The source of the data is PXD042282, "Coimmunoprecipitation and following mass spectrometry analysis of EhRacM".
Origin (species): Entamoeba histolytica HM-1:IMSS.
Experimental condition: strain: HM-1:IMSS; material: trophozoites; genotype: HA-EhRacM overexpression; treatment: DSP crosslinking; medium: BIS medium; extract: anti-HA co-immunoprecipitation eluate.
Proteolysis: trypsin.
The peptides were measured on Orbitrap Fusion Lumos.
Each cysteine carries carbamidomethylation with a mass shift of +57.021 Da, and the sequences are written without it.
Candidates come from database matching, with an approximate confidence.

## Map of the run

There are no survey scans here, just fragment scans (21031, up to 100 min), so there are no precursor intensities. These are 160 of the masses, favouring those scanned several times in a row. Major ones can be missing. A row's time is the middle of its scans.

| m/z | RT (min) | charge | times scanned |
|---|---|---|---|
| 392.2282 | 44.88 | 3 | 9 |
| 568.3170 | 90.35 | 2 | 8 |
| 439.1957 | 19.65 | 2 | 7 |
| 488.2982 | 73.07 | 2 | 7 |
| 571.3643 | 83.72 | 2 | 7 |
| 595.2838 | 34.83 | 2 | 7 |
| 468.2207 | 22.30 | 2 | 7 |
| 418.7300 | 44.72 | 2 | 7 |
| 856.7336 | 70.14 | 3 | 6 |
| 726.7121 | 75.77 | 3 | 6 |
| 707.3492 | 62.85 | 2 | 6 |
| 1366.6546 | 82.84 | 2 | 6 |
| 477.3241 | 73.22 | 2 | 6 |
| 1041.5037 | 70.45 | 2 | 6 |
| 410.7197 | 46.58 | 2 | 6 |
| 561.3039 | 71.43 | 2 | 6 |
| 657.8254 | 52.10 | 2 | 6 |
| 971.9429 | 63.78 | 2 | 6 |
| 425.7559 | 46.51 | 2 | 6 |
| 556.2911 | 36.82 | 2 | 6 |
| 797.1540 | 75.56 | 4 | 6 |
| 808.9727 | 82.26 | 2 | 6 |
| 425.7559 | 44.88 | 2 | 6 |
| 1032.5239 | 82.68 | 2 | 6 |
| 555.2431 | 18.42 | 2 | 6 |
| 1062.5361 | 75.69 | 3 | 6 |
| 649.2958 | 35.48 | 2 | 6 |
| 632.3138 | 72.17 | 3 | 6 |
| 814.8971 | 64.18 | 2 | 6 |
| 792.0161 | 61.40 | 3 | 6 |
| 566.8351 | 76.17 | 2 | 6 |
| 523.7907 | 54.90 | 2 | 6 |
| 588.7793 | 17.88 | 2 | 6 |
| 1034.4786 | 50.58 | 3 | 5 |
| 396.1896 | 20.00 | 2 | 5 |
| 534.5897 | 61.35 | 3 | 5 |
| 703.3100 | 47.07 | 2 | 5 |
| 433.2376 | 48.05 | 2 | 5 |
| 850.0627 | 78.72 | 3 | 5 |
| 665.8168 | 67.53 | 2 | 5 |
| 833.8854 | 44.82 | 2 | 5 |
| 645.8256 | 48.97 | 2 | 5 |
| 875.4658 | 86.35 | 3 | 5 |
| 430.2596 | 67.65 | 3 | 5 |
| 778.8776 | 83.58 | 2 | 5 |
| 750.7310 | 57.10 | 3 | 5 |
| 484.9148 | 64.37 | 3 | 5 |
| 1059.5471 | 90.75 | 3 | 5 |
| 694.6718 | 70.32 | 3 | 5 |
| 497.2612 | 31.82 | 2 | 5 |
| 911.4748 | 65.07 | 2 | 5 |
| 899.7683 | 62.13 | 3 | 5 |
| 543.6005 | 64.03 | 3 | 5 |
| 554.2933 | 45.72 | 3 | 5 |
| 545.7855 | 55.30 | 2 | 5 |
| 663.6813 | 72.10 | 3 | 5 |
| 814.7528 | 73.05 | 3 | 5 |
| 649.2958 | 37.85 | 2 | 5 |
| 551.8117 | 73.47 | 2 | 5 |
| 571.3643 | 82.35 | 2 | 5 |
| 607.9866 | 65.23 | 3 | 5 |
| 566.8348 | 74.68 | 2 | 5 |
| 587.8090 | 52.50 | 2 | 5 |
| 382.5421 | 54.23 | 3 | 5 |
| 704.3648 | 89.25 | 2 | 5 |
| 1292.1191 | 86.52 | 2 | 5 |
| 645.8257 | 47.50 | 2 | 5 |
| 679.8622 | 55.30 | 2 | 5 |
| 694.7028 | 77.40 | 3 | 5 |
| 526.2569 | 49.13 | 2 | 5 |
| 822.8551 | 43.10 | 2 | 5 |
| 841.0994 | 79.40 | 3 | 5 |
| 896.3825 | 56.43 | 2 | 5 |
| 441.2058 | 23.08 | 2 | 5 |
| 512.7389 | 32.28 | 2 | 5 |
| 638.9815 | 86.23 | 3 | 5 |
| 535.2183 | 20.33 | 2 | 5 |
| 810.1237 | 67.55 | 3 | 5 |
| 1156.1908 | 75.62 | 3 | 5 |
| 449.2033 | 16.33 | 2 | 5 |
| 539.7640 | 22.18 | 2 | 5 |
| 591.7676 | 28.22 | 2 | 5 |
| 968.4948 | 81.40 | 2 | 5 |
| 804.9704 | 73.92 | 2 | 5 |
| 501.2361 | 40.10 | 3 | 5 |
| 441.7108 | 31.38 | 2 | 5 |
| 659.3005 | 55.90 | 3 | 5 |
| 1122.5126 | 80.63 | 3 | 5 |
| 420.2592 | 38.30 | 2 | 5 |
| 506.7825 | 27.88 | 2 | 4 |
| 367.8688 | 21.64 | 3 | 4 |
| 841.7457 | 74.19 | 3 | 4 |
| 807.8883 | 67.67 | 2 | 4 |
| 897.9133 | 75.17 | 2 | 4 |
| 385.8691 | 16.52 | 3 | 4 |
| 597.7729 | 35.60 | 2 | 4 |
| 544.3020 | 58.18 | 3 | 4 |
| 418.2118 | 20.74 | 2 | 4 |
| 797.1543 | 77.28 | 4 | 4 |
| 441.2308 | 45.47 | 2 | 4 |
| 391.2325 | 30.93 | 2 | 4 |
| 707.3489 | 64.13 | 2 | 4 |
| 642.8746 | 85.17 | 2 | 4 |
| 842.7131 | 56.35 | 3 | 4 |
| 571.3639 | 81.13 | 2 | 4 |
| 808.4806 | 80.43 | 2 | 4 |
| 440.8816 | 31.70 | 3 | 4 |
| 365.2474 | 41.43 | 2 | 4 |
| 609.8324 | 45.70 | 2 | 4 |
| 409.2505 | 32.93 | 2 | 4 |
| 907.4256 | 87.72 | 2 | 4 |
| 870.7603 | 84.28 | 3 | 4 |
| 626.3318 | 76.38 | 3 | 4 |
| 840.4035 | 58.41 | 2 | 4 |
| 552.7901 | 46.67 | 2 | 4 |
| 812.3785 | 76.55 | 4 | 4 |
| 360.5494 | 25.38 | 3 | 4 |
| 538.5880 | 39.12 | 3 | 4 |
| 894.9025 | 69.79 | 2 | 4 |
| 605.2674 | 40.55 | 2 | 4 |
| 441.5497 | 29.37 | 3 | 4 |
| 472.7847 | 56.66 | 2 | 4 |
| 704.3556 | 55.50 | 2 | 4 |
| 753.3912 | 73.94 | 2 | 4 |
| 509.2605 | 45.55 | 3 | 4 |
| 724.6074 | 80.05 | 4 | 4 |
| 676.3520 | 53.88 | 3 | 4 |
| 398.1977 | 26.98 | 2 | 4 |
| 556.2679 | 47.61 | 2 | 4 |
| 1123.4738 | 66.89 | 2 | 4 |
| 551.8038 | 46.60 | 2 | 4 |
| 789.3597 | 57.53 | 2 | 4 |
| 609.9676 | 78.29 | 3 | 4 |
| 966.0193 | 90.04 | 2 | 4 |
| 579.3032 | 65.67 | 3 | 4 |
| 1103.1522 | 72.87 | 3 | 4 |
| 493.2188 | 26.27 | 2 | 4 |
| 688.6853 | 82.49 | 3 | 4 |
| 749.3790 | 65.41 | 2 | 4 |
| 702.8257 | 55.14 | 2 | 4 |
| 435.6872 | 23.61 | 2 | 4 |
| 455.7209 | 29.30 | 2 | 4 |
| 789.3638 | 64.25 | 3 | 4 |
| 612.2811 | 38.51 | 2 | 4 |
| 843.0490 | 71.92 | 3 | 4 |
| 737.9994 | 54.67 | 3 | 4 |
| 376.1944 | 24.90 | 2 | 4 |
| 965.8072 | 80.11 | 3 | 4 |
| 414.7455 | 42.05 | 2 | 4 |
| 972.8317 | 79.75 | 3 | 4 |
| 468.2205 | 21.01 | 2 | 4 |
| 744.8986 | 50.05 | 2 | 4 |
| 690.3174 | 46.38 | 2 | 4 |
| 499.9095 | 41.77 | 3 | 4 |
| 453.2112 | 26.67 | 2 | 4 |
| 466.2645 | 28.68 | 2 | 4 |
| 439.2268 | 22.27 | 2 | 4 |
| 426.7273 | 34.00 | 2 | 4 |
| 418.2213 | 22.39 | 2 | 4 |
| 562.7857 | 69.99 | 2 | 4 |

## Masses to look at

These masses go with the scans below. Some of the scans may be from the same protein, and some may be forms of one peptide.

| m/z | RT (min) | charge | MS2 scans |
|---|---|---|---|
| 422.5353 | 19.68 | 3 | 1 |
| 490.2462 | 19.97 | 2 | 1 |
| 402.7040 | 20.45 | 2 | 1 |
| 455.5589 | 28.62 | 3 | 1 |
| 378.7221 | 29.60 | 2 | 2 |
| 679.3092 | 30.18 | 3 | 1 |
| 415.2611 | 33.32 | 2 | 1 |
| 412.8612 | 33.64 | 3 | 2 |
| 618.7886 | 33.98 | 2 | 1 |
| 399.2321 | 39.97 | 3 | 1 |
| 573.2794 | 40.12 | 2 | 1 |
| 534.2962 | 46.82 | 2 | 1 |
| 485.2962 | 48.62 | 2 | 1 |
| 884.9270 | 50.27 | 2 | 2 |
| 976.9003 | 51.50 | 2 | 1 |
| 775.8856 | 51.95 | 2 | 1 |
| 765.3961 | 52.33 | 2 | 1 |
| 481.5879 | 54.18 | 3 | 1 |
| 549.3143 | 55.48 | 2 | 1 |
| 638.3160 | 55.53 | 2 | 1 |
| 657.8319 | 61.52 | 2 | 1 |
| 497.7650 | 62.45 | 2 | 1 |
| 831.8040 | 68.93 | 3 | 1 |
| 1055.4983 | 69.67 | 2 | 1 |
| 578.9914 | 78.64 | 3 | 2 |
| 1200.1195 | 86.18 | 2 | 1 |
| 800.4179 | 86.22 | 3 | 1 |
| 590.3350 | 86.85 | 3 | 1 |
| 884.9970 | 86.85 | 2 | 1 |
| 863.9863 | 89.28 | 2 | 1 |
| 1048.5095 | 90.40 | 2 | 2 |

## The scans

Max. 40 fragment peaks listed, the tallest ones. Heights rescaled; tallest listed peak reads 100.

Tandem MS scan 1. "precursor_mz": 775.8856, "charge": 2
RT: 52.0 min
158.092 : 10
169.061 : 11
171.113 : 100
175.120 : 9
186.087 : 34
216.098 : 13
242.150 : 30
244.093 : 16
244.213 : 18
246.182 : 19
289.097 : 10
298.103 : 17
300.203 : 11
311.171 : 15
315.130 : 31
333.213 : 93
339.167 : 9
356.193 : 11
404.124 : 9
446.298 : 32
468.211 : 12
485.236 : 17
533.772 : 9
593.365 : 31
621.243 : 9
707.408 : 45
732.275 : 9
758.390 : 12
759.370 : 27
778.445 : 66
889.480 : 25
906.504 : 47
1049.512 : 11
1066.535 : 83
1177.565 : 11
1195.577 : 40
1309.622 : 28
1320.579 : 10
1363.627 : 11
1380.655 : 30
Proposed peptides: {"AVANECQANFISVK": "99%"}
Protein: Cell division cycle protein 48, putative (EHI_045120, C4LTC5)
Matched peaks: 158.092 (internal AN-CO); 171.113 (b2); 186.087 (internal AN); 216.098 (internal NE-CO); 242.150 (b3); 244.093 (internal NE); 246.182 (y2); 289.097 (internal CQ); 315.130 (internal ANE); 333.213 (y3); 339.167 (b4-NH3); 356.193 (b4); 404.124 (internal NEC); 446.298 (y4); 468.211 (b5-NH3); 485.236 (b5); 533.772 (y9(2+)); 593.365 (y5); 707.408 (y6); 778.445 (y7); 889.480 (y8-NH3); 906.504 (y8); 1049.512 (y9-NH3); 1066.535 (y9); 1177.565 (y10-H2O); 1195.577 (y10); 1309.622 (y11); 1363.627 (y12-NH3); 1380.655 (y12)

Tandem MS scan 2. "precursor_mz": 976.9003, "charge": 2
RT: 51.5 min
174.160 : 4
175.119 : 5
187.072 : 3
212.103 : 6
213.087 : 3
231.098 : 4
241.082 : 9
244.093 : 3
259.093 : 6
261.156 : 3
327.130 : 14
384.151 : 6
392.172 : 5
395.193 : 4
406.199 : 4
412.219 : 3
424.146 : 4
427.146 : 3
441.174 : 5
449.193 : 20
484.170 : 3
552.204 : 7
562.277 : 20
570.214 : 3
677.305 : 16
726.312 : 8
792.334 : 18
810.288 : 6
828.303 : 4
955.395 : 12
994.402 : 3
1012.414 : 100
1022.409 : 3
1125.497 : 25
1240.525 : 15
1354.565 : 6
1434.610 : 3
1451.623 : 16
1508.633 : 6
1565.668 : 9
Proposed peptides: {"EEEGGPNDIGYDDIGGCR": "99%"}
Protein: Cell division cycle protein 48, putative (EHI_045120, C4LTC5)
Matched peaks: 175.119 (y1); 187.072 (internal EG); 212.103 (internal PN); 231.098 (a2); 241.082 (b2-H2O); 244.093 (internal EGG); 259.093 (b2); 327.130 (internal PND); 384.151 (internal GPND); 392.172 (y3); 427.146 (b4-H2O); 449.193 (y4); 484.170 (b5-H2O); 562.277 (y5); 677.305 (y6); 726.312 (y13(2+)); 792.334 (y7); 810.288 (b8-H2O); 828.303 (b8); 955.395 (y8); 994.402 (y9-H2O); 1012.414 (y9); 1125.497 (y10); 1240.525 (y11); 1354.565 (y12); 1434.610 (y13-NH3); 1451.623 (y13); 1508.633 (y14); 1565.668 (y15)

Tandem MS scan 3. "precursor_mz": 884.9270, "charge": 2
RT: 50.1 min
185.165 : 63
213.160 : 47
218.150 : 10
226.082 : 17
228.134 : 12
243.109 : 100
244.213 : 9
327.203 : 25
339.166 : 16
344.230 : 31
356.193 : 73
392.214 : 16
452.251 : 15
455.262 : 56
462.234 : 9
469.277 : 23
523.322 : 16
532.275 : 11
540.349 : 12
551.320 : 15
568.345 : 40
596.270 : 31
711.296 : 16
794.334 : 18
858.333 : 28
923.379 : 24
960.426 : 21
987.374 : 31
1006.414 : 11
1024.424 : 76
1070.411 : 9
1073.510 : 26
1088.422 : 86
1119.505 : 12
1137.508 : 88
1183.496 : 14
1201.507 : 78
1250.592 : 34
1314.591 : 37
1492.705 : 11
Proposed peptides: {"VINQLLTEM[Oxidation]DGM[Oxidation]SSAK": "99%"}
Protein: Cell division cycle protein 48, putative (EHI_045120, C4LTC5)
Matched peaks: 185.165 (a2); 213.160 (b2); 218.150 (y2); 228.134 (internal IN); 243.109 (internal NQ); 327.203 (b3); 356.193 (internal INQ); 392.214 (y4); 455.262 (b4); 469.277 (internal INQL); 532.275 (y6-CH4SO); 540.349 (a5); 551.320 (b5-NH3); 568.345 (b5); 596.270 (y6); 711.296 (y7); 794.334 (y8-CH4SO); 858.333 (y8); 923.379 (y9-CH4SO); 987.374 (y9); 1024.424 (y10-CH4SO); 1070.411 (y10-H2O); 1088.422 (y10); 1137.508 (y11-CH4SO); 1183.496 (y11-H2O); 1201.507 (y11); 1250.592 (y12-CH4SO); 1314.591 (y12)

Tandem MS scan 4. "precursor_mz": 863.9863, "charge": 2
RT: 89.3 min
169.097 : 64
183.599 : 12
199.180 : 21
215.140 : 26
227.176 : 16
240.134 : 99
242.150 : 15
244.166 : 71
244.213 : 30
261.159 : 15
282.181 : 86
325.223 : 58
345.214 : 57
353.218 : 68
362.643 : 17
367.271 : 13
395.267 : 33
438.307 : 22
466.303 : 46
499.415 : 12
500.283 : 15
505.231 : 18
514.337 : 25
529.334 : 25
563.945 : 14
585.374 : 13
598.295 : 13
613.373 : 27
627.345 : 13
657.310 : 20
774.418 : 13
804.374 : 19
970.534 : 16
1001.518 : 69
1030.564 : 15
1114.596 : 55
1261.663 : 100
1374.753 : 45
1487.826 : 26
Proposed peptides: {"APALLFIDEIDAITPK": "99%"}
Protein: a variant or close relative of Cell division cycle protein 48, putative (EHI_045120, C4LTC5)
Matched peaks: 169.097 (b2); 199.180 (internal LL-CO); 215.140 (internal IT); 227.176 (internal LL); 240.134 (b3); 244.166 (y2); 261.159 (internal LF); 282.181 (internal PAL); 325.223 (a4); 345.214 (y3); 353.218 (b4); 395.267 (internal PALL); 438.307 (a5); 466.303 (b5); 505.231 (internal FIDE); 529.334 (y5); 585.374 (a6); 613.373 (b6); 970.534 (b9); 1001.518 (y9); 1114.596 (y10); 1261.663 (y11); 1374.753 (y12); 1487.826 (y13)

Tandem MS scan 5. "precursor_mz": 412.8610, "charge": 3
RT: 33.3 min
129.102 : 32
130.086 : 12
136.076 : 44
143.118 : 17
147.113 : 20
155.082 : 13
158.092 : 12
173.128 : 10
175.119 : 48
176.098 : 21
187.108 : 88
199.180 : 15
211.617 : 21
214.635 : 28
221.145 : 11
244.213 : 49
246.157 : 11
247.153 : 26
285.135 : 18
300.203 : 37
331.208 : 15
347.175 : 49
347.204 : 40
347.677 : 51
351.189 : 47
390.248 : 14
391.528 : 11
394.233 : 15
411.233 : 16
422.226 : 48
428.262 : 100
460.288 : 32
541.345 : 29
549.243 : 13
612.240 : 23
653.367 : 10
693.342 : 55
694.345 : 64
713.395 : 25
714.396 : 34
Proposed peptides: {"HFEESM[Oxidation]ITAR": "99%"}
Protein: Cell division cycle protein 48, putative (EHI_045120, C4LTC5)
Matched peaks: 158.092 (y1-NH3); 175.119 (y1); 246.157 (y2); 285.135 (b2); 347.204 (y3); 391.528 (precursor-CH4SO(3+)); 460.288 (y4); 612.240 (b5-H2O)
Another precursor seems to contribute: RGHAVGDIPGVR [z=3] - 331.208 (y3); 351.189 (b3); 422.226 (b4); 428.262 (y4); 541.345 (y5); 693.342 (b7); 713.395 (y7)

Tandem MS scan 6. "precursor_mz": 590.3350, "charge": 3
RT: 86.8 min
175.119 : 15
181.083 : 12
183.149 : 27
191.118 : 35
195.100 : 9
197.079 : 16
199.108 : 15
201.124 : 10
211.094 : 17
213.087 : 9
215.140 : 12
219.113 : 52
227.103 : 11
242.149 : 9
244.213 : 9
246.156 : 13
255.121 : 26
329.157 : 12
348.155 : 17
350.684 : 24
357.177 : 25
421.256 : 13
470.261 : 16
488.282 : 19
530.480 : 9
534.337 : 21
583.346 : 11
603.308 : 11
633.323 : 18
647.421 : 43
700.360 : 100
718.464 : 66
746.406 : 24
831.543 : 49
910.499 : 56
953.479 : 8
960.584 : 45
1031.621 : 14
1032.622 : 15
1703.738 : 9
Proposed peptides: {"LDQLIYIPLPDLEAR": "99%"}
Protein: Cell division cycle protein 48, putative (EHI_045120, C4LTC5)
Matched peaks: 175.119 (y1); 201.124 (a2); 246.156 (y2); 350.684 (y6(2+)); 357.177 (b3); 470.261 (b4); 488.282 (y4); 583.346 (b5); 603.308 (y5); 700.360 (y6); 746.406 (b6); 910.499 (y8)
Another precursor seems to contribute: FAELALLFVR [z=2] - 219.113 (b2); 348.155 (b3); 421.256 (y3); 534.337 (y4); 647.421 (y5); 718.464 (y6); 831.543 (y7); 960.584 (y8); 1031.621 (y9)

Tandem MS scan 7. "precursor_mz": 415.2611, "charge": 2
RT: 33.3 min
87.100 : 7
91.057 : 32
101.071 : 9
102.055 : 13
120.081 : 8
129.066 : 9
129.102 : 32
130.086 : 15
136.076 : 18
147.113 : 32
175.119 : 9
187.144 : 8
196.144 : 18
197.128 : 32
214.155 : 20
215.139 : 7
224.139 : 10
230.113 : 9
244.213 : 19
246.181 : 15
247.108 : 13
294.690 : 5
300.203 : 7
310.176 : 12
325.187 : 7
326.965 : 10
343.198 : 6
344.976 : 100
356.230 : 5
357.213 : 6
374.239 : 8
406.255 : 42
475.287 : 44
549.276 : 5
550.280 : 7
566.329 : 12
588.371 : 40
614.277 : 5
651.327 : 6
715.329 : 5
Proposed peptides: {"QIITQVK": "99%"}
Protein: AIG1 family protein, putative (EHI_157360, B1N5Z9)
Matched peaks: 101.071 (a1); 129.102 (y1-H2O); 130.086 (y1-NH3); 147.113 (y1); 214.155 (a2); 224.139 (b2-H2O); 246.181 (y2); 294.690 (y5(2+)); 325.187 (internal ITQ-H2O); 343.198 (internal ITQ); 356.230 (y3-H2O); 357.213 (y3-NH3); 374.239 (y3); 406.255 (precursor-H2O(2+)); 475.287 (y4); 566.329 (b5-H2O); 588.371 (y5)

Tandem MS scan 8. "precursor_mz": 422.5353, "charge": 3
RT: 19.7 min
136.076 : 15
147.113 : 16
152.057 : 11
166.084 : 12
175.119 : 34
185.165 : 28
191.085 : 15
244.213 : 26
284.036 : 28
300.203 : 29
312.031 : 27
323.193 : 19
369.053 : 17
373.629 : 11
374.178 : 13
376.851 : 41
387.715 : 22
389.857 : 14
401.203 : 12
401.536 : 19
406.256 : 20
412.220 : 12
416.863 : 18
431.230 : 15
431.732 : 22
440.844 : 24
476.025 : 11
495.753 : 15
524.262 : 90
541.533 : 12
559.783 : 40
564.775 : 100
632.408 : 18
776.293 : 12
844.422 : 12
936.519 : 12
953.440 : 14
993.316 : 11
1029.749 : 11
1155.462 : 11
Proposed peptides: {"M[Oxidation]AGESESNLRR": "99%"}
Protein: Cell division cycle protein 48, putative (EHI_045120, C4LTC5)
Matched peaks: 175.119 (y1); 191.085 (a2); 323.193 (y5(2+)); 387.715 (y6(2+)); 401.203 (precursor-CH4SO(3+)); 416.863 (precursor-NH3(3+)); 431.230 (y7(2+)); 495.753 (y8(2+)); 524.262 (y9(2+)); 559.783 (y10(2+)); 844.422 (y7-NH3)

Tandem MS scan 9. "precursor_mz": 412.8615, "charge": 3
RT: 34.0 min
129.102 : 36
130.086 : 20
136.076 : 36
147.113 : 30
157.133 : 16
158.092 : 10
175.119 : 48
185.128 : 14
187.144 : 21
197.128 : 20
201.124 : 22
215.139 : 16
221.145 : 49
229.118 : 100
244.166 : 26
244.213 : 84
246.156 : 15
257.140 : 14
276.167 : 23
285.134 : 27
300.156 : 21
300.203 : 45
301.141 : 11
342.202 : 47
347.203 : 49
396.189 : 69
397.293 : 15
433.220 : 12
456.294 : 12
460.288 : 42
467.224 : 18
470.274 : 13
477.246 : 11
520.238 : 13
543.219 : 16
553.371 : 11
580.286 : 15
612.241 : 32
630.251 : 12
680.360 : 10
The same precursor as scan 5. Recurring here: that scan's b2, y1, y2, y3 and y4.
Proposed peptides: {"HFEESM[Oxidation]ITAR": "99%"}
Protein: Cell division cycle protein 48, putative (EHI_045120, C4LTC5)
Matched peaks: 158.092 (y1-NH3); 175.119 (y1); 246.156 (y2); 257.140 (a2); 285.134 (b2); 347.203 (y3); 460.288 (y4); 543.219 (b4); 612.241 (b5-H2O); 630.251 (b5)

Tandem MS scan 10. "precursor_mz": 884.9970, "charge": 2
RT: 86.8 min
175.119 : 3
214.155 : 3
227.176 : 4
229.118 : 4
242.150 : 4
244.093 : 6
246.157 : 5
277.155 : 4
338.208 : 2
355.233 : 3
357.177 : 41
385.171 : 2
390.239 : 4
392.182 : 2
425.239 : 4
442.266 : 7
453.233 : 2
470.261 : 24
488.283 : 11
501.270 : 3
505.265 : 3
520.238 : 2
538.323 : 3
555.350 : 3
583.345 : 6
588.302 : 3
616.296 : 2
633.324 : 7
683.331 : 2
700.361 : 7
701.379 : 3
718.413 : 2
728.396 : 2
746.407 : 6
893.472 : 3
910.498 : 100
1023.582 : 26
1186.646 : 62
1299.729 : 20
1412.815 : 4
Same neutral mass as scan 6, in a different charge state and at about the same time. The peaks in common include that scan's b4, b5, b6, y1, y2, y4, y6 and y8.
Proposed peptides: {"LDQLIYIPLPDLEAR": "99%"}
Protein: Cell division cycle protein 48, putative (EHI_045120, C4LTC5)
Matched peaks: 175.119 (y1); 214.155 (internal QL-CO); 227.176 (internal LI); 229.118 (b2); 242.150 (internal QL); 244.093 (internal DQ); 246.157 (y2); 277.155 (internal IY); 355.233 (internal QLI); 357.177 (b3); 390.239 (internal LIY); 442.266 (a4); 453.233 (b4-NH3); 470.261 (b4); 488.283 (y4); 555.350 (a5); 583.345 (b5); 683.331 (y6-NH3); 700.361 (y6); 718.413 (a6); 728.396 (b6-H2O); 746.407 (b6); 893.472 (y8-NH3); 910.498 (y8); 1023.582 (y9); 1186.646 (y10); 1299.729 (y11); 1412.815 (y12)

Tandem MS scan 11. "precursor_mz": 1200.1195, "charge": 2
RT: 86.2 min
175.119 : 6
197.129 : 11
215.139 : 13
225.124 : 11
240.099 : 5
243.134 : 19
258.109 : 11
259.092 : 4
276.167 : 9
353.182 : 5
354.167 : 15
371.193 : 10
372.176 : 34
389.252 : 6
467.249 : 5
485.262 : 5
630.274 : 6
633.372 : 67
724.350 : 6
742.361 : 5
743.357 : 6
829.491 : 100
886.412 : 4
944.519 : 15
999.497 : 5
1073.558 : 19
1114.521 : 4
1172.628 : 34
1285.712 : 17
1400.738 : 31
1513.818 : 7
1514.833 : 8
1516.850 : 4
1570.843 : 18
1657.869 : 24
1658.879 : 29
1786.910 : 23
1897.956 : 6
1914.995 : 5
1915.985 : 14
Proposed peptides: {"EIEIQESGLDIVEDPVPFITR": "99%"}
Protein: Cell division cycle protein 48, putative (EHI_045120, C4LTC5)
Matched peaks: 175.119 (y1); 197.129 (internal PV); 215.139 (a2); 225.124 (b2-H2O); 240.099 (internal QE-H2O); 243.134 (b2); 258.109 (internal QE); 276.167 (y2); 353.182 (internal EIQ-H2O); 354.167 (b3-H2O); 371.193 (internal EIQ); 372.176 (b3); 389.252 (y3); 467.249 (b4-H2O); 485.262 (b4); 633.372 (y5); 724.350 (b6-H2O); 742.361 (b6); 829.491 (y7); 886.412 (b8); 944.519 (y8); 999.497 (b9); 1073.558 (y9); 1114.521 (b10); 1172.628 (y10); 1285.712 (y11); 1400.738 (y12); 1513.818 (y13); 1514.833 (y13+i); 1570.843 (y14); 1657.869 (y15); 1658.879 (y15+i); 1786.910 (y16); 1897.956 (y17-NH3); 1914.995 (y17)

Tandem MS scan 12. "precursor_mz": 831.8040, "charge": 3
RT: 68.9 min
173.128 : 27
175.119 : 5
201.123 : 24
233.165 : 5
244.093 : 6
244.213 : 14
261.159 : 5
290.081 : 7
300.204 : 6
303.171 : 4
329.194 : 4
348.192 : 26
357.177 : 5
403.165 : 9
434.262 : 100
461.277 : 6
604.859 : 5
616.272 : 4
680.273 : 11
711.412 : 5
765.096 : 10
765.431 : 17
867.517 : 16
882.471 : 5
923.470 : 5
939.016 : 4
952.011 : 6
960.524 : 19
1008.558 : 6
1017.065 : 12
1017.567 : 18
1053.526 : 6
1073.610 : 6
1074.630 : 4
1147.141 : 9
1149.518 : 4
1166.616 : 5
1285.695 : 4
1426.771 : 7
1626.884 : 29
Proposed peptides: {"TVFIIGATNRPDIIDPALTRPGR": "90%"}
Protein: Cell division cycle protein 48, putative (EHI_045120, C4LTC5)
Matched peaks: 173.128 (a2); 175.119 (y1); 201.123 (b2); 233.165 (internal FI-CO); 261.159 (internal FI); 329.194 (y3); 348.192 (b3); 434.262 (y8(2+)); 461.277 (b4); 604.859 (y11(2+)); 765.096 (y21(3+)); 765.431 (y21(3+)+i); 867.517 (y8); 952.011 (y18-NH3(2+)); 960.524 (y18(2+)); 1008.558 (y19-NH3(2+)); 1017.065 (y19(2+)); 1017.567 (y19(2+)+i); 1073.610 (b10); 1147.141 (y21(2+)); 1285.695 (b12); 1626.884 (b15)

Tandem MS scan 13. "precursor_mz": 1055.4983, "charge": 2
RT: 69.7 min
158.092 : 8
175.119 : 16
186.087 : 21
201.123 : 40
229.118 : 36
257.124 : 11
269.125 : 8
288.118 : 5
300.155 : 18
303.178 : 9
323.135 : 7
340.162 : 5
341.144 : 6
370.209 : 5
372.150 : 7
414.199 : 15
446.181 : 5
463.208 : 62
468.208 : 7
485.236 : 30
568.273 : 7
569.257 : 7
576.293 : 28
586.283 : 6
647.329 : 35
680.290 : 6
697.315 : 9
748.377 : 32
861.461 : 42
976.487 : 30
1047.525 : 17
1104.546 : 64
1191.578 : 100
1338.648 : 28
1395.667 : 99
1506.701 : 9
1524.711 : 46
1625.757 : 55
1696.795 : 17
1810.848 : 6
Proposed peptides: {"DIANATEGFSGADLTAICQR": "99%"}
Protein: Cell division cycle protein 48, putative (EHI_045120, C4LTC5)
Matched peaks: 158.092 (y1-NH3); 175.119 (y1); 186.087 (internal AN); 201.123 (a2); 229.118 (b2); 257.124 (internal ANA); 288.118 (internal TEG); 300.155 (b3); 303.178 (y2); 370.209 (internal IANA); 414.199 (b4); 446.181 (y3-NH3); 463.208 (y3); 468.208 (b5-NH3); 485.236 (b5); 568.273 (b6-H2O); 569.257 (b6-NH3); 576.293 (y4); 586.283 (b6); 647.329 (y5); 697.315 (b7-H2O); 748.377 (y6); 861.461 (y7); 976.487 (y8); 1047.525 (y9); 1104.546 (y10); 1191.578 (y11); 1338.648 (y12); 1395.667 (y13); 1506.701 (y14-H2O); 1524.711 (y14); 1625.757 (y15); 1696.795 (y16); 1810.848 (y17)

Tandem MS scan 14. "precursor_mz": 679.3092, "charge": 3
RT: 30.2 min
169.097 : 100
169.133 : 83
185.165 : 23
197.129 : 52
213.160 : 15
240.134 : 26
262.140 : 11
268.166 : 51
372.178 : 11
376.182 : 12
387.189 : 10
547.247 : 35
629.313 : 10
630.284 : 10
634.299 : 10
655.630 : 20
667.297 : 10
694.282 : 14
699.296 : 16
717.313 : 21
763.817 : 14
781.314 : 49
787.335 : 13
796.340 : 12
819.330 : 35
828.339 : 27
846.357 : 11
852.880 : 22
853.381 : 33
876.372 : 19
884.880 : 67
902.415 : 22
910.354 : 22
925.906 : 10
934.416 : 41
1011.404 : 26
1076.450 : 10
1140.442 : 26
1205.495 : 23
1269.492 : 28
Proposed peptides: {"APVIEEKEETESM[Oxidation]GNNDK": "99%"}
Protein: AIG1 family protein, putative (EHI_157360, B1N5Z9)
Matched peaks: 169.097 (b2); 169.133 (internal PV-CO); 185.165 (internal VI-CO); 197.129 (internal PV); 213.160 (internal VI); 262.140 (y2); 268.166 (b3); 372.178 (internal IEE); 376.182 (y3); 387.189 (internal EEK); 547.247 (y5); 630.284 (y6-CH4SO); 655.630 (y17(3+)); 667.297 (y12-CH4SO(2+)); 694.282 (y6); 699.296 (y12(2+)); 717.313 (y7-CH4SO); 763.817 (y13(2+)); 781.314 (y7); 796.340 (y14-CH4SO(2+)); 819.330 (y14-H2O(2+)); 828.339 (y14(2+)); 846.357 (y8-CH4SO); 852.880 (y15-CH4SO(2+)); 853.381 (y15-CH4SO(2+)+i); 876.372 (y15-NH3(2+)); 884.880 (y15(2+)); 902.415 (y16-CH4SO(2+)); 910.354 (y8); 925.906 (y16-NH3(2+)); 934.416 (y16(2+)); 1011.404 (y9); 1076.450 (y10-CH4SO); 1140.442 (y10); 1205.495 (y11-CH4SO); 1269.492 (y11)

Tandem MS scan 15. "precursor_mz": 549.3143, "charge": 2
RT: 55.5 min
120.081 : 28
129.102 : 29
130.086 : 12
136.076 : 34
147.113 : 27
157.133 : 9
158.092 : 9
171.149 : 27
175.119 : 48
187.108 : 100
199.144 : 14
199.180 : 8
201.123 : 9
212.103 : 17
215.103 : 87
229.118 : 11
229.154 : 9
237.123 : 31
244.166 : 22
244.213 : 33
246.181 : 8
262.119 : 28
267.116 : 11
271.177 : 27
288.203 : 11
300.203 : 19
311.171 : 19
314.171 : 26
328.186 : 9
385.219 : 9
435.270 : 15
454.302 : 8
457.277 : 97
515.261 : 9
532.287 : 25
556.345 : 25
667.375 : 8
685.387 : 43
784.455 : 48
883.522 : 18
Proposed peptides: {"DVVVEVPNVK": "99%"}
Protein: Cell division cycle protein 48, putative (EHI_045120, C4LTC5)
Matched peaks: 129.102 (y1-H2O); 130.086 (y1-NH3); 147.113 (y1); 171.149 (internal VV-CO); 187.108 (a2); 199.144 (internal VV); 201.123 (internal VE-CO); 212.103 (internal PN); 215.103 (b2); 229.118 (internal VE); 229.154 (y2-NH3); 246.181 (y2); 311.171 (internal VPN); 314.171 (b3); 328.186 (internal VVE); 457.277 (y4); 556.345 (y5); 667.375 (y6-H2O); 685.387 (y6); 784.455 (y7); 883.522 (y8)

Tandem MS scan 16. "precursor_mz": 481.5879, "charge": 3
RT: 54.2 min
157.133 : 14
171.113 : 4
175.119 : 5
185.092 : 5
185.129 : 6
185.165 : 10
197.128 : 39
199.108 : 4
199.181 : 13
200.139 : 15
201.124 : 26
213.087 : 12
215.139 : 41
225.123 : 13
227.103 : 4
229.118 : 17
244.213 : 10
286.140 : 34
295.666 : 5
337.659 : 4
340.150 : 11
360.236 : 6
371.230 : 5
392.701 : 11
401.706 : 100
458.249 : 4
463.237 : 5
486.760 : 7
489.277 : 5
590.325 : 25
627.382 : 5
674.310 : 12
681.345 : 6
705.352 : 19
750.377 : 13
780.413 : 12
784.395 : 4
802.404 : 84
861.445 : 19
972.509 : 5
Proposed peptides: {"EIDLGIPDTEGRK": "99%"}
Protein: Cell division cycle protein 48, putative (EHI_045120, C4LTC5)
Matched peaks: 171.113 (internal LG); 185.092 (internal PD-CO); 201.124 (internal ID-CO); 213.087 (internal PD); 215.139 (a2); 225.123 (b2-H2O); 229.118 (internal ID); 286.140 (internal DLG); 295.666 (y5(2+)); 340.150 (b3-H2O); 360.236 (y3); 392.701 (y7-H2O(2+)); 401.706 (y7(2+)); 458.249 (y8(2+)); 486.760 (y9(2+)); 489.277 (y4); 590.325 (y5); 705.352 (y6); 784.395 (y7-H2O); 802.404 (y7); 972.509 (y9)

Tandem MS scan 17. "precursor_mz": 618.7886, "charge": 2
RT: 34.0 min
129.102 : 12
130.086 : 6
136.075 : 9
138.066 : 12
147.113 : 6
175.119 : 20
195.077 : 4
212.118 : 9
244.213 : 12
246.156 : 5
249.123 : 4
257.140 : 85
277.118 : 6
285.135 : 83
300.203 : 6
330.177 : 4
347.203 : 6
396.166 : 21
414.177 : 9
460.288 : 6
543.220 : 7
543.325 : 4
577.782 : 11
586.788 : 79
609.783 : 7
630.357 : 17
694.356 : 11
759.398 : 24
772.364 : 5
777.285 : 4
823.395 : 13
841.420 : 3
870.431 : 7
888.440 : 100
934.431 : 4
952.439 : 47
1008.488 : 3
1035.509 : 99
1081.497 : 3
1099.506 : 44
Same neutral mass as scan 9, in a different charge state and at about the same time. The peaks in common include scan 9's b2, b4, y1, y2, y3 and y4.
Proposed peptides: {"HFEESM[Oxidation]ITAR": "99%"}
Protein: Cell division cycle protein 48, putative (EHI_045120, C4LTC5)
Matched peaks: 175.119 (y1); 246.156 (y2); 249.123 (internal FE-CO); 257.140 (a2); 277.118 (internal FE); 285.135 (b2); 330.177 (y3-NH3); 347.203 (y3); 396.166 (b3-H2O); 414.177 (b3); 460.288 (y4); 543.220 (b4); 543.325 (y5-CH4SO); 586.788 (precursor-CH4SO(2+)); 609.783 (precursor-H2O(2+)); 630.357 (y6-CH4SO); 694.356 (y6); 759.398 (y7-CH4SO); 777.285 (b6); 823.395 (y7); 888.440 (y8-CH4SO); 934.431 (y8-H2O); 952.439 (y8); 1035.509 (y9-CH4SO); 1081.497 (y9-H2O); 1099.506 (y9)

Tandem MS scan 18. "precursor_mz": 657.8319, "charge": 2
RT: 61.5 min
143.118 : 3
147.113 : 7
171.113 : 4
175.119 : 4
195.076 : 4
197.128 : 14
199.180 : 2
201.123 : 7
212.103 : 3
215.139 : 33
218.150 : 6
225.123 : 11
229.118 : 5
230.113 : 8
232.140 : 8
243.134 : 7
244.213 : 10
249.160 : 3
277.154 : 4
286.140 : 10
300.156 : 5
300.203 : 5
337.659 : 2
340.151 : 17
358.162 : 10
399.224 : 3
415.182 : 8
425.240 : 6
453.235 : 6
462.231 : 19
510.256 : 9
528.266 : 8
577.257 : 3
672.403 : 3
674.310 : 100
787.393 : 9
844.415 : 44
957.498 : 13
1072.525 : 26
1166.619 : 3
Relative to scan 16, the neutral mass is about 128.09 Da lighter. Shifted by that mass, divided by the ion's charge: that scan's y3 to 232.140 (y2 here), y5 to 462.231 (y4 here), y6 to 577.257 (y5 here), y7 to 674.310 (y6 here), y7(2+) to 337.659 (y6(2+) here).
Proposed peptides: {"EIDLGIPDTEGR": "99%"}
Protein: Cell division cycle protein 48, putative (EHI_045120, C4LTC5)
Matched peaks: 143.118 (internal LG-CO); 171.113 (internal LG); 175.119 (y1); 201.123 (internal ID-CO); 215.139 (a2); 225.123 (b2-H2O); 229.118 (internal ID); 232.140 (y2); 243.134 (b2); 286.140 (internal DLG); 337.659 (y6(2+)); 340.151 (b3-H2O); 358.162 (b3); 399.224 (internal IDLG); 453.235 (b4-H2O); 462.231 (y4); 510.256 (b5-H2O); 528.266 (b5); 577.257 (y5); 674.310 (y6); 787.393 (y7); 844.415 (y8); 957.498 (y9); 1072.525 (y10)

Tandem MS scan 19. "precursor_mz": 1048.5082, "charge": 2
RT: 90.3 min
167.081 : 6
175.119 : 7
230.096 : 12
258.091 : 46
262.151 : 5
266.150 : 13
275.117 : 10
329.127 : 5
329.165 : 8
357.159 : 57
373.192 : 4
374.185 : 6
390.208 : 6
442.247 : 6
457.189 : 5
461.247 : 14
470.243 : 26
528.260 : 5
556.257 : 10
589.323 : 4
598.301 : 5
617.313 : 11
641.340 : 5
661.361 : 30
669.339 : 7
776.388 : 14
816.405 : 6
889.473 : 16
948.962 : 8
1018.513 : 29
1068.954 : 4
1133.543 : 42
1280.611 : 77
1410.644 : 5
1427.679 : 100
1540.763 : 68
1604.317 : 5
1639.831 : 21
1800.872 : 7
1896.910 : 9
Proposed peptides: {"GAAPCVLFFDELDSIAQSR": "99%"}
Protein: Cell division cycle protein 48, putative (EHI_045120, C4LTC5)
Matched peaks: 175.119 (y1); 230.096 (internal PC-CO); 258.091 (internal PC); 262.151 (y2); 329.127 (internal APC); 357.159 (internal PCV); 373.192 (internal CVL); 390.208 (y3); 457.189 (b5); 461.247 (y4); 470.243 (internal PCVL); 528.260 (a6); 556.257 (b6); 617.313 (internal PCVLF); 641.340 (a7); 661.361 (y6); 669.339 (b7); 776.388 (y7); 816.405 (b8); 889.473 (y8); 948.962 (y16(2+)); 1018.513 (y9); 1133.543 (y10); 1280.611 (y11); 1410.644 (y12-NH3); 1427.679 (y12); 1540.763 (y13); 1639.831 (y14); 1896.910 (y16)

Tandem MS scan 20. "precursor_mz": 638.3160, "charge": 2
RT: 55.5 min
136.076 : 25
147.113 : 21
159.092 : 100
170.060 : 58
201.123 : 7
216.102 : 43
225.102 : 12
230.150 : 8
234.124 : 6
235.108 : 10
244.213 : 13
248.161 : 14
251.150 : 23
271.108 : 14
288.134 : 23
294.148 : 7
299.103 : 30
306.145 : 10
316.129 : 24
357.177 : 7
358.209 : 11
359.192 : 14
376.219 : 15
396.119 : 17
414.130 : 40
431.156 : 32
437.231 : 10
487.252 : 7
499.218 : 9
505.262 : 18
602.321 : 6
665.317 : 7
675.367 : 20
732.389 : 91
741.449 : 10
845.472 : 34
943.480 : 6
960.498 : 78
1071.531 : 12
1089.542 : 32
Proposed peptides: {"WEDIGGLEQTK": "99%"}
Protein: Cell division cycle protein 48, putative (EHI_045120, C4LTC5)
Matched peaks: 147.113 (y1); 159.092 (W immonium); 230.150 (y2-H2O); 248.161 (y2); 288.134 (a2); 316.129 (b2); 357.177 (internal GGLE); 358.209 (y3-H2O); 359.192 (y3-NH3); 376.219 (y3); 431.156 (b3); 487.252 (y4-H2O); 505.262 (y4); 675.367 (y6); 732.389 (y7); 845.472 (y8); 943.480 (y9-NH3); 960.498 (y9); 1071.531 (y10-H2O); 1089.542 (y10)

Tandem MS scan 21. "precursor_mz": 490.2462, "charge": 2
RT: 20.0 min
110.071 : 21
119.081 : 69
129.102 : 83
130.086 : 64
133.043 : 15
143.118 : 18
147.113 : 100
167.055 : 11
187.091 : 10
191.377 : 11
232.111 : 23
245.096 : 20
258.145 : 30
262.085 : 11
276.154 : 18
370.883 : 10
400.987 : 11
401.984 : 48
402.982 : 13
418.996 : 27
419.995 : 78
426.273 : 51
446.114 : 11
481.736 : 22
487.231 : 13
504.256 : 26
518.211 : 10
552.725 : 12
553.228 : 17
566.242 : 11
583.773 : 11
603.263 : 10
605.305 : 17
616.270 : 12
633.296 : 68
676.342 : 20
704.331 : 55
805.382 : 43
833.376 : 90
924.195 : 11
Proposed peptides: {"RAFEEAEK": "95%"}
Protein: Cell division cycle protein 48, putative (EHI_045120, C4LTC5)
Matched peaks: 129.102 (y1-H2O); 130.086 (y1-NH3); 147.113 (y1); 258.145 (y2-H2O); 276.154 (y2); 481.736 (precursor-NH3(2+)); 487.231 (b4-NH3); 504.256 (b4); 605.305 (a5); 616.270 (b5-NH3); 633.296 (b5); 676.342 (a6); 704.331 (b6); 805.382 (a7); 833.376 (b7)

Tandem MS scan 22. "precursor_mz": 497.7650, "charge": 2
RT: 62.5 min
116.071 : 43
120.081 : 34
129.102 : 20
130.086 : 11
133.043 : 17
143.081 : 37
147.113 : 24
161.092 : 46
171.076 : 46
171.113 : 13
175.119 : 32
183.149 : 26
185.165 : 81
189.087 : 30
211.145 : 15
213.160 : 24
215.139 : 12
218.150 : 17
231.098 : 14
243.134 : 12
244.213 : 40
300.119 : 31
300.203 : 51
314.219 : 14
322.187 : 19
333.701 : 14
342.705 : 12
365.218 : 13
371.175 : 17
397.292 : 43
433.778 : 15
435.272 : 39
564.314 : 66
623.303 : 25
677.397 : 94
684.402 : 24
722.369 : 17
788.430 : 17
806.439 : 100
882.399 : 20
Proposed peptides: {"STELELFR": "99%"}
Protein: Cell division cycle protein 48, putative (EHI_045120, C4LTC5)
Matched peaks: 120.081 (F immonium); 161.092 (a2); 171.076 (b2-H2O); 175.119 (y1); 189.087 (b2); 215.139 (internal EL-CO); 231.098 (internal TE); 243.134 (internal EL); 300.119 (b3-H2O); 322.187 (y2); 435.272 (y3); 564.314 (y4); 677.397 (y5); 788.430 (y6-H2O); 806.439 (y6)

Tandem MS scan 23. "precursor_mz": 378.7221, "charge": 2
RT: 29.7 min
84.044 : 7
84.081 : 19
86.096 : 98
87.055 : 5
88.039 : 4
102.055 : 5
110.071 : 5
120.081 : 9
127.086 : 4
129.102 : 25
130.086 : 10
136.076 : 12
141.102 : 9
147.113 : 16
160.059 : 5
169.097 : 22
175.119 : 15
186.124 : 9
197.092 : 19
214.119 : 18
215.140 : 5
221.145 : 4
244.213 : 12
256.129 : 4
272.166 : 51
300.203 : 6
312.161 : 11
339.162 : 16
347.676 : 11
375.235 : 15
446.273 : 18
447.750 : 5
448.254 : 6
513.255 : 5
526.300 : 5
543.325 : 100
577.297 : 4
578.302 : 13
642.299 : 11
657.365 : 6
Proposed peptides: {"VNPASIR": "99%"}
Protein: Cell division cycle protein 48, putative (EHI_045120, C4LTC5)
Matched peaks: 86.096 (L/I immonium); 87.055 (N immonium); 141.102 (internal PA-CO); 169.097 (internal PA); 175.119 (y1); 186.124 (a2); 197.092 (b2-NH3); 214.119 (b2); 256.129 (internal PAS); 272.166 (y5(2+)); 375.235 (y3); 446.273 (y4); 526.300 (y5-NH3); 543.325 (y5); 657.365 (y6)

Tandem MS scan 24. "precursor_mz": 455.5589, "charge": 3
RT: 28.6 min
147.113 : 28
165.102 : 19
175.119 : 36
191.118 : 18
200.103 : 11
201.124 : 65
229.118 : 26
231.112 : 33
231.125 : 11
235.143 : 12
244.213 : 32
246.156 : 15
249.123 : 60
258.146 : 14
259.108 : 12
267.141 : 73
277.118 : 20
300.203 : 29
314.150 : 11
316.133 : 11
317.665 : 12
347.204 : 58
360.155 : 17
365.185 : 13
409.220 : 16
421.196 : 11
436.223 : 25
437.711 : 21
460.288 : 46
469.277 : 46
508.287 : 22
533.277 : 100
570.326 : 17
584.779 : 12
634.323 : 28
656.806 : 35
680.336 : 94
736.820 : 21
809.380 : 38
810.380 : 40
Compared with scan 9, this peptide measures about 128.09 Da heavier. Recurring here: scan 9's y1, y2, y3 and y4.
Proposed peptides: {"KHFEESM[Oxidation]ITAR": "90%"}
Protein: Cell division cycle protein 48, putative (EHI_045120, C4LTC5)
Matched peaks: 165.102 (y3-H2O(2+)); 175.119 (y1); 246.156 (y2); 347.204 (y3); 460.288 (y4)
Another precursor seems to contribute: EFTPAM[Oxidation]AK [z=2] - 147.113 (y1); 277.118 (b2); 365.185 (y3); 436.223 (y4); 533.277 (y5); 634.323 (y6)

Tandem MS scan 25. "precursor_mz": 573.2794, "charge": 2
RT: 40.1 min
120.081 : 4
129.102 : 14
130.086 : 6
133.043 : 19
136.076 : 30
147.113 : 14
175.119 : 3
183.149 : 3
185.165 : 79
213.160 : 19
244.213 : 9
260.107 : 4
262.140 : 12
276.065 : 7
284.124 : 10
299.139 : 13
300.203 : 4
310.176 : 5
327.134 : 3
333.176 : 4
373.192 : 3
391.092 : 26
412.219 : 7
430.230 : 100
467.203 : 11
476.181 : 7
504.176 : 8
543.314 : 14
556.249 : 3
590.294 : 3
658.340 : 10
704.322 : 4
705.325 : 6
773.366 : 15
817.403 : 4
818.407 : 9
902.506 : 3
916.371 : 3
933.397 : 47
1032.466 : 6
Proposed peptides: {"LVCDDIPADK": "99%"}
Protein: Cell division cycle protein 48, putative (EHI_045120, C4LTC5)
Matched peaks: 129.102 (y1-H2O); 130.086 (y1-NH3); 133.043 (C(cam) immonium); 147.113 (y1); 185.165 (a2); 213.160 (b2); 260.107 (internal VC); 262.140 (y2); 276.065 (internal CD); 284.124 (internal PAD); 333.176 (y3); 373.192 (b3); 391.092 (internal CDD); 412.219 (y4-H2O); 430.230 (y4); 467.203 (y8(2+)); 504.176 (internal CDDI); 543.314 (y5); 658.340 (y6); 773.366 (y7); 916.371 (y8-NH3); 933.397 (y8); 1032.466 (y9)

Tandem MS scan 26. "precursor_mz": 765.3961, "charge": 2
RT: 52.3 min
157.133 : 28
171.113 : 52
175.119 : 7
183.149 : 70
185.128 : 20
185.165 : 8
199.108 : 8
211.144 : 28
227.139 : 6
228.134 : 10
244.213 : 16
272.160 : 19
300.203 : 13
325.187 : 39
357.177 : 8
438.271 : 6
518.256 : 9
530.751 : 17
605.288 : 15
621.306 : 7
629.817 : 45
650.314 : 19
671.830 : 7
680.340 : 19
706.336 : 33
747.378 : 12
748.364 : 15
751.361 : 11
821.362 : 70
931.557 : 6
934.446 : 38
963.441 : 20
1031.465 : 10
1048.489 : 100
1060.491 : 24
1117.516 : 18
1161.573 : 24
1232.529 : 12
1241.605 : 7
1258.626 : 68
Proposed peptides: {"GITPINIDTSNQEK": "99%"}
Protein: AIG1 family protein, putative (EHI_157360, B1N5Z9)
Matched peaks: 171.113 (b2); 183.149 (internal PI-CO); 199.108 (internal TP); 211.144 (internal PI); 228.134 (internal IN); 272.160 (b3); 325.187 (internal PIN); 438.271 (internal PINI); 518.256 (y4); 605.288 (y5); 621.306 (y11-NH3(2+)); 629.817 (y11(2+)); 671.830 (y12-NH3(2+)); 680.340 (y12(2+)); 706.336 (y6); 821.362 (y7); 934.446 (y8); 1031.465 (y9-NH3); 1048.489 (y9); 1161.573 (y10); 1241.605 (y11-NH3); 1258.626 (y11)

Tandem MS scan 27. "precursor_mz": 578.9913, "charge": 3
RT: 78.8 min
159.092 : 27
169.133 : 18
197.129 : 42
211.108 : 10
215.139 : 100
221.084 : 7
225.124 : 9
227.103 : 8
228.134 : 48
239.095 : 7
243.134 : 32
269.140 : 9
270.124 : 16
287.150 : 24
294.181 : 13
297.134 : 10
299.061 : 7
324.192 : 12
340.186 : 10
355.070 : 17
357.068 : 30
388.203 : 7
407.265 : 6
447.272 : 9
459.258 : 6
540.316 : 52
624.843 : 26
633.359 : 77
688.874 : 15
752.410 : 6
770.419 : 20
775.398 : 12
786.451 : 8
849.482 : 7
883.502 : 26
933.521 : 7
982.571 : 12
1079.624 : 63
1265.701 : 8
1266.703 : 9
Proposed peptides: {"EIVQWPVLHPELFK": "99%"}
Protein: Cell division cycle protein 48, putative (EHI_045120, C4LTC5)
Matched peaks: 159.092 (W immonium); 169.133 (internal PV-CO); 197.129 (internal PV); 215.139 (a2); 225.124 (b2-H2O); 227.103 (internal PE); 228.134 (internal VQ); 243.134 (b2); 294.181 (y2); 324.192 (b3-H2O); 340.186 (internal PEL); 407.265 (y3); 447.272 (internal PVLH); 540.316 (y9(2+)); 624.843 (y10-NH3(2+)); 633.359 (y5); 688.874 (y11-NH3(2+)); 752.410 (y6-H2O); 770.419 (y6); 883.502 (y7); 982.571 (y8); 1079.624 (y9); 1265.701 (y10); 1266.703 (y10+i)

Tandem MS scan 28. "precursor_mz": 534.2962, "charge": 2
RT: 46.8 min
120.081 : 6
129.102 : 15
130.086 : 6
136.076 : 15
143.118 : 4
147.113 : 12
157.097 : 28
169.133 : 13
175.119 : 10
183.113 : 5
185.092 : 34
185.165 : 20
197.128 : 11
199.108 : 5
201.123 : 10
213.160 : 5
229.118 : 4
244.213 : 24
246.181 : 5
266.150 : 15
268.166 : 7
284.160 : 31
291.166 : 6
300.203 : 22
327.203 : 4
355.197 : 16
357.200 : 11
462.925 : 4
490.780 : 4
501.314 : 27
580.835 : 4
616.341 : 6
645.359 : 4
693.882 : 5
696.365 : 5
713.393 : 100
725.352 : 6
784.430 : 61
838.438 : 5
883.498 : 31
Proposed peptides: {"SPVAPDVNLR": "99%"}
Protein: Cell division cycle protein 48, putative (EHI_045120, C4LTC5)
Matched peaks: 157.097 (a2); 169.133 (internal PV-CO); 175.119 (y1); 185.092 (b2); 197.128 (internal PV); 266.150 (b3-H2O); 268.166 (internal PVA); 284.160 (b3); 327.203 (a4); 355.197 (b4); 357.200 (y6(2+)); 490.780 (y9(2+)); 501.314 (y4); 616.341 (y5); 696.365 (y6-NH3); 713.393 (y6); 784.430 (y7); 883.498 (y8)

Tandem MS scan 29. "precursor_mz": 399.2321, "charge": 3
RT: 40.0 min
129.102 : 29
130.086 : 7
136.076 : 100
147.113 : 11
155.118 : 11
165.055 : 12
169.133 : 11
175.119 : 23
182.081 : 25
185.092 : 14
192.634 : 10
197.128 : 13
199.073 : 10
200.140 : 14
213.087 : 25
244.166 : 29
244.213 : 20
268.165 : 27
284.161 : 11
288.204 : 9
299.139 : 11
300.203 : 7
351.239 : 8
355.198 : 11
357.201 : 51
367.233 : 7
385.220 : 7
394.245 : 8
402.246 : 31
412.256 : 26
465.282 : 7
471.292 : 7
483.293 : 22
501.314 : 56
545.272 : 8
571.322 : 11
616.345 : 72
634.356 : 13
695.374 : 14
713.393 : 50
Compared with scan 28, the neutral mass is about 128.10 Da heavier. Recurring here: that scan's y1, y4, y5, y6 and y6(2+). Shifted by that mass: scan 28's b3 to 412.256 (b4 here), b4 to 483.293 (b5 here).
Proposed peptides: {"KSPVAPDVNLR": "99%"}
Protein: Cell division cycle protein 48, putative (EHI_045120, C4LTC5)
Matched peaks: 169.133 (internal PV-CO); 175.119 (y1); 185.092 (internal SP); 197.128 (internal PV); 213.087 (internal PD); 268.165 (internal PVA); 284.161 (internal SPV); 288.204 (y2); 355.198 (internal SPVA); 357.201 (y6(2+)); 385.220 (y3-NH3); 394.245 (b4-H2O); 402.246 (y3); 412.256 (b4); 465.282 (b5-H2O); 483.293 (b5); 501.314 (y4); 616.345 (y5); 695.374 (b7); 713.393 (y6)

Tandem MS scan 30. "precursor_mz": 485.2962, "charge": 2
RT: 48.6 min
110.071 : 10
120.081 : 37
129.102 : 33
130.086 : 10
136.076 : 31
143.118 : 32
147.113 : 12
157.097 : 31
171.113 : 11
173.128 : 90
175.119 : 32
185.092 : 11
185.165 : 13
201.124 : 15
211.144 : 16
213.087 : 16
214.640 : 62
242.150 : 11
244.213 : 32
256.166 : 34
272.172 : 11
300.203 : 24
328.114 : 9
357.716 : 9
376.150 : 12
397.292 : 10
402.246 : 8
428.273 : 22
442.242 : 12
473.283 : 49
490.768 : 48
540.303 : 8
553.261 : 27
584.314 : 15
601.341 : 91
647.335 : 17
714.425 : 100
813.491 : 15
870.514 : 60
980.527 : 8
Proposed peptides: {"VGVLQANLR": "99%"}
Protein: Cell division cycle protein 48, putative (EHI_045120, C4LTC5)
Matched peaks: 129.102 (a2); 157.097 (b2); 175.119 (y1); 242.150 (internal LQ); 256.166 (b3); 357.716 (y6(2+)); 402.246 (y3); 473.283 (y4); 584.314 (y5-NH3); 601.341 (y5); 714.425 (y6); 813.491 (y7); 870.514 (y8)

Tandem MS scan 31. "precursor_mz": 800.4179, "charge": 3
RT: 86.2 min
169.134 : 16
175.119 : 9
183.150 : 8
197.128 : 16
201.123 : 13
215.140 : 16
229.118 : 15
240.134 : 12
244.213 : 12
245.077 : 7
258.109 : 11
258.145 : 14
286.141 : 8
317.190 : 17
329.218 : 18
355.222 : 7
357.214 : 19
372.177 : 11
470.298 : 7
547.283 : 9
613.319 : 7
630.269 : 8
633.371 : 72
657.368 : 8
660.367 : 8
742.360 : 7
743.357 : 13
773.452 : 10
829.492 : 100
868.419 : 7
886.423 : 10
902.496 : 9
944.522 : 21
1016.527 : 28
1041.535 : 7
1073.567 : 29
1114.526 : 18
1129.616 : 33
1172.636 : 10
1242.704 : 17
The same neutral mass as scan 11, in a different charge state and at about the same time. The peaks in common include scan 11's b8, b10, y1, y5, y7, y8, y9 and y10.
Proposed peptides: {"EIEIQESGLDIVEDPVPFITR": "99%"}
Protein: Cell division cycle protein 48, putative (EHI_045120, C4LTC5)
Matched peaks: 169.134 (internal PV-CO); 175.119 (y1); 197.128 (internal PV); 215.140 (a2); 229.118 (internal LD); 245.077 (internal ED); 258.109 (internal QE); 286.141 (internal GLD); 317.190 (y5(2+)); 372.177 (b3); 613.319 (b5); 633.371 (y5); 742.360 (b6); 829.492 (y7); 886.423 (b8); 944.522 (y8); 1073.567 (y9); 1114.526 (b10); 1172.636 (y10)
Another precursor seems to contribute: LSGVIINEILAATER [z=2] - 201.123 (b2); 258.145 (b3); 357.214 (b4); 470.298 (b5); 547.283 (y5); 660.367 (y6); 773.452 (y7); 902.496 (y8); 1129.616 (y10); 1242.704 (y11)

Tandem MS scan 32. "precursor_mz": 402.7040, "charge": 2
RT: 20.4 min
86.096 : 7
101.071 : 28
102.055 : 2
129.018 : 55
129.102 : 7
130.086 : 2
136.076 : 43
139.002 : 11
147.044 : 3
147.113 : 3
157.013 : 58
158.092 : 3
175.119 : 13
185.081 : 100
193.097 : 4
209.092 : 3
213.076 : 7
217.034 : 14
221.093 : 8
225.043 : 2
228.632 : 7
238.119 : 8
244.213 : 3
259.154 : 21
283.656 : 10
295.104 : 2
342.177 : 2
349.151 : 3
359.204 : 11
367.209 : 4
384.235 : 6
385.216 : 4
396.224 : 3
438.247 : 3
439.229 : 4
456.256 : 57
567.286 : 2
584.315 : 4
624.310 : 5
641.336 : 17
Proposed peptides: {"YGQPPSR": "99%"}
Protein: Cell division cycle protein 48, putative (EHI_045120, C4LTC5)
Matched peaks: 101.071 (Q immonium); 136.076 (Y immonium); 158.092 (y1-NH3); 175.119 (y1); 193.097 (a2); 221.093 (b2); 228.632 (y4(2+)); 283.656 (y5-H2O(2+)); 342.177 (y3-NH3); 349.151 (b3); 359.204 (y3); 438.247 (y4-H2O); 439.229 (y4-NH3); 456.256 (y4); 567.286 (y5-NH3); 584.315 (y5); 624.310 (y6-NH3); 641.336 (y6)

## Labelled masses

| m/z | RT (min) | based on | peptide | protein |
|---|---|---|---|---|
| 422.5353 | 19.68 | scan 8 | M[Oxidation]AGESESNLRR | Cell division cycle protein 48, putative (C4LTC5) |
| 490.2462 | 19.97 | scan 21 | RAFEEAEK | Cell division cycle protein 48, putative (C4LTC5) |
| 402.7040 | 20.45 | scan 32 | YGQPPSR | Cell division cycle protein 48, putative (C4LTC5) |
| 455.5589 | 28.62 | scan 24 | KHFEESM[Oxidation]ITAR | Cell division cycle protein 48, putative (C4LTC5) |
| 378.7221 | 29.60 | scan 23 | VNPASIR | Cell division cycle protein 48, putative (C4LTC5) |
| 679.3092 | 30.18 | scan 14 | APVIEEKEETESM[Oxidation]GNNDK | AIG1 family protein, putative (B1N5Z9) |
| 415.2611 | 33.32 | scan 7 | QIITQVK | AIG1 family protein, putative (B1N5Z9) |
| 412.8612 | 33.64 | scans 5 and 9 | HFEESM[Oxidation]ITAR | Cell division cycle protein 48, putative (C4LTC5) |
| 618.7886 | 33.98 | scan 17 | HFEESM[Oxidation]ITAR | Cell division cycle protein 48, putative (C4LTC5) |
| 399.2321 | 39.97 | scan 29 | KSPVAPDVNLR | Cell division cycle protein 48, putative (C4LTC5) |
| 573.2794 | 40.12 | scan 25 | LVCDDIPADK | Cell division cycle protein 48, putative (C4LTC5) |
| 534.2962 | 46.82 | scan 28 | SPVAPDVNLR | Cell division cycle protein 48, putative (C4LTC5) |
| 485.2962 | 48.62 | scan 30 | VGVLQANLR | Cell division cycle protein 48, putative (C4LTC5) |
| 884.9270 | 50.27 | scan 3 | VINQLLTEM[Oxidation]DGM[Oxidation]SSAK | Cell division cycle protein 48, putative (C4LTC5) |
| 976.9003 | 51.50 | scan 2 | EEEGGPNDIGYDDIGGCR | Cell division cycle protein 48, putative (C4LTC5) |
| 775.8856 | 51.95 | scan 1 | AVANECQANFISVK | Cell division cycle protein 48, putative (C4LTC5) |
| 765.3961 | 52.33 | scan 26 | GITPINIDTSNQEK | AIG1 family protein, putative (B1N5Z9) |
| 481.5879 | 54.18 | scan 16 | EIDLGIPDTEGRK | Cell division cycle protein 48, putative (C4LTC5) |
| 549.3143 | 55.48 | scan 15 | DVVVEVPNVK | Cell division cycle protein 48, putative (C4LTC5) |
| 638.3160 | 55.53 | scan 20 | WEDIGGLEQTK | Cell division cycle protein 48, putative (C4LTC5) |
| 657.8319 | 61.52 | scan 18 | EIDLGIPDTEGR | Cell division cycle protein 48, putative (C4LTC5) |
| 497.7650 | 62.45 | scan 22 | STELELFR | Cell division cycle protein 48, putative (C4LTC5) |
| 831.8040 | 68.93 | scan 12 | TVFIIGATNRPDIIDPALTRPGR | Cell division cycle protein 48, putative (C4LTC5) |
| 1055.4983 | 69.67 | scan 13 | DIANATEGFSGADLTAICQR | Cell division cycle protein 48, putative (C4LTC5) |
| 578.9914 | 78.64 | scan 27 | EIVQWPVLHPELFK | Cell division cycle protein 48, putative (C4LTC5) |
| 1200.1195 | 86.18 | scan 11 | EIEIQESGLDIVEDPVPFITR | Cell division cycle protein 48, putative (C4LTC5) |
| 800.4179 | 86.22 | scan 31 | EIEIQESGLDIVEDPVPFITR | Cell division cycle protein 48, putative (C4LTC5) |
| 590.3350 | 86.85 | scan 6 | LDQLIYIPLPDLEAR | Cell division cycle protein 48, putative (C4LTC5) |
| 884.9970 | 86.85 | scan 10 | LDQLIYIPLPDLEAR | Cell division cycle protein 48, putative (C4LTC5) |
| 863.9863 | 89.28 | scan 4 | APALLFIDEIDAITPK | a variant or close relative of Cell division cycle protein 48, putative (C4LTC5) |
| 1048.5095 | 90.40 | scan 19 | GAAPCVLFFDELDSIAQSR | Cell division cycle protein 48, putative (C4LTC5) |

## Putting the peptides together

- Scans 1, 2, 3, 4, 5, 6, 8, 9, 10, 11, 12, 13, 15, 16, 17, 18, 19, 20, 21, 22, 23, 24, 25, 27, 28, 29, 30, 31 and 32: 25 peptides of Cell division cycle protein 48, putative (EHI_045120, C4LTC5) or of its close relatives.
- Scans 7, 14 and 26: 3 peptides of AIG1 family protein, putative (EHI_157360, B1N5Z9). These scans cover residues 184-222 of its 285 residues.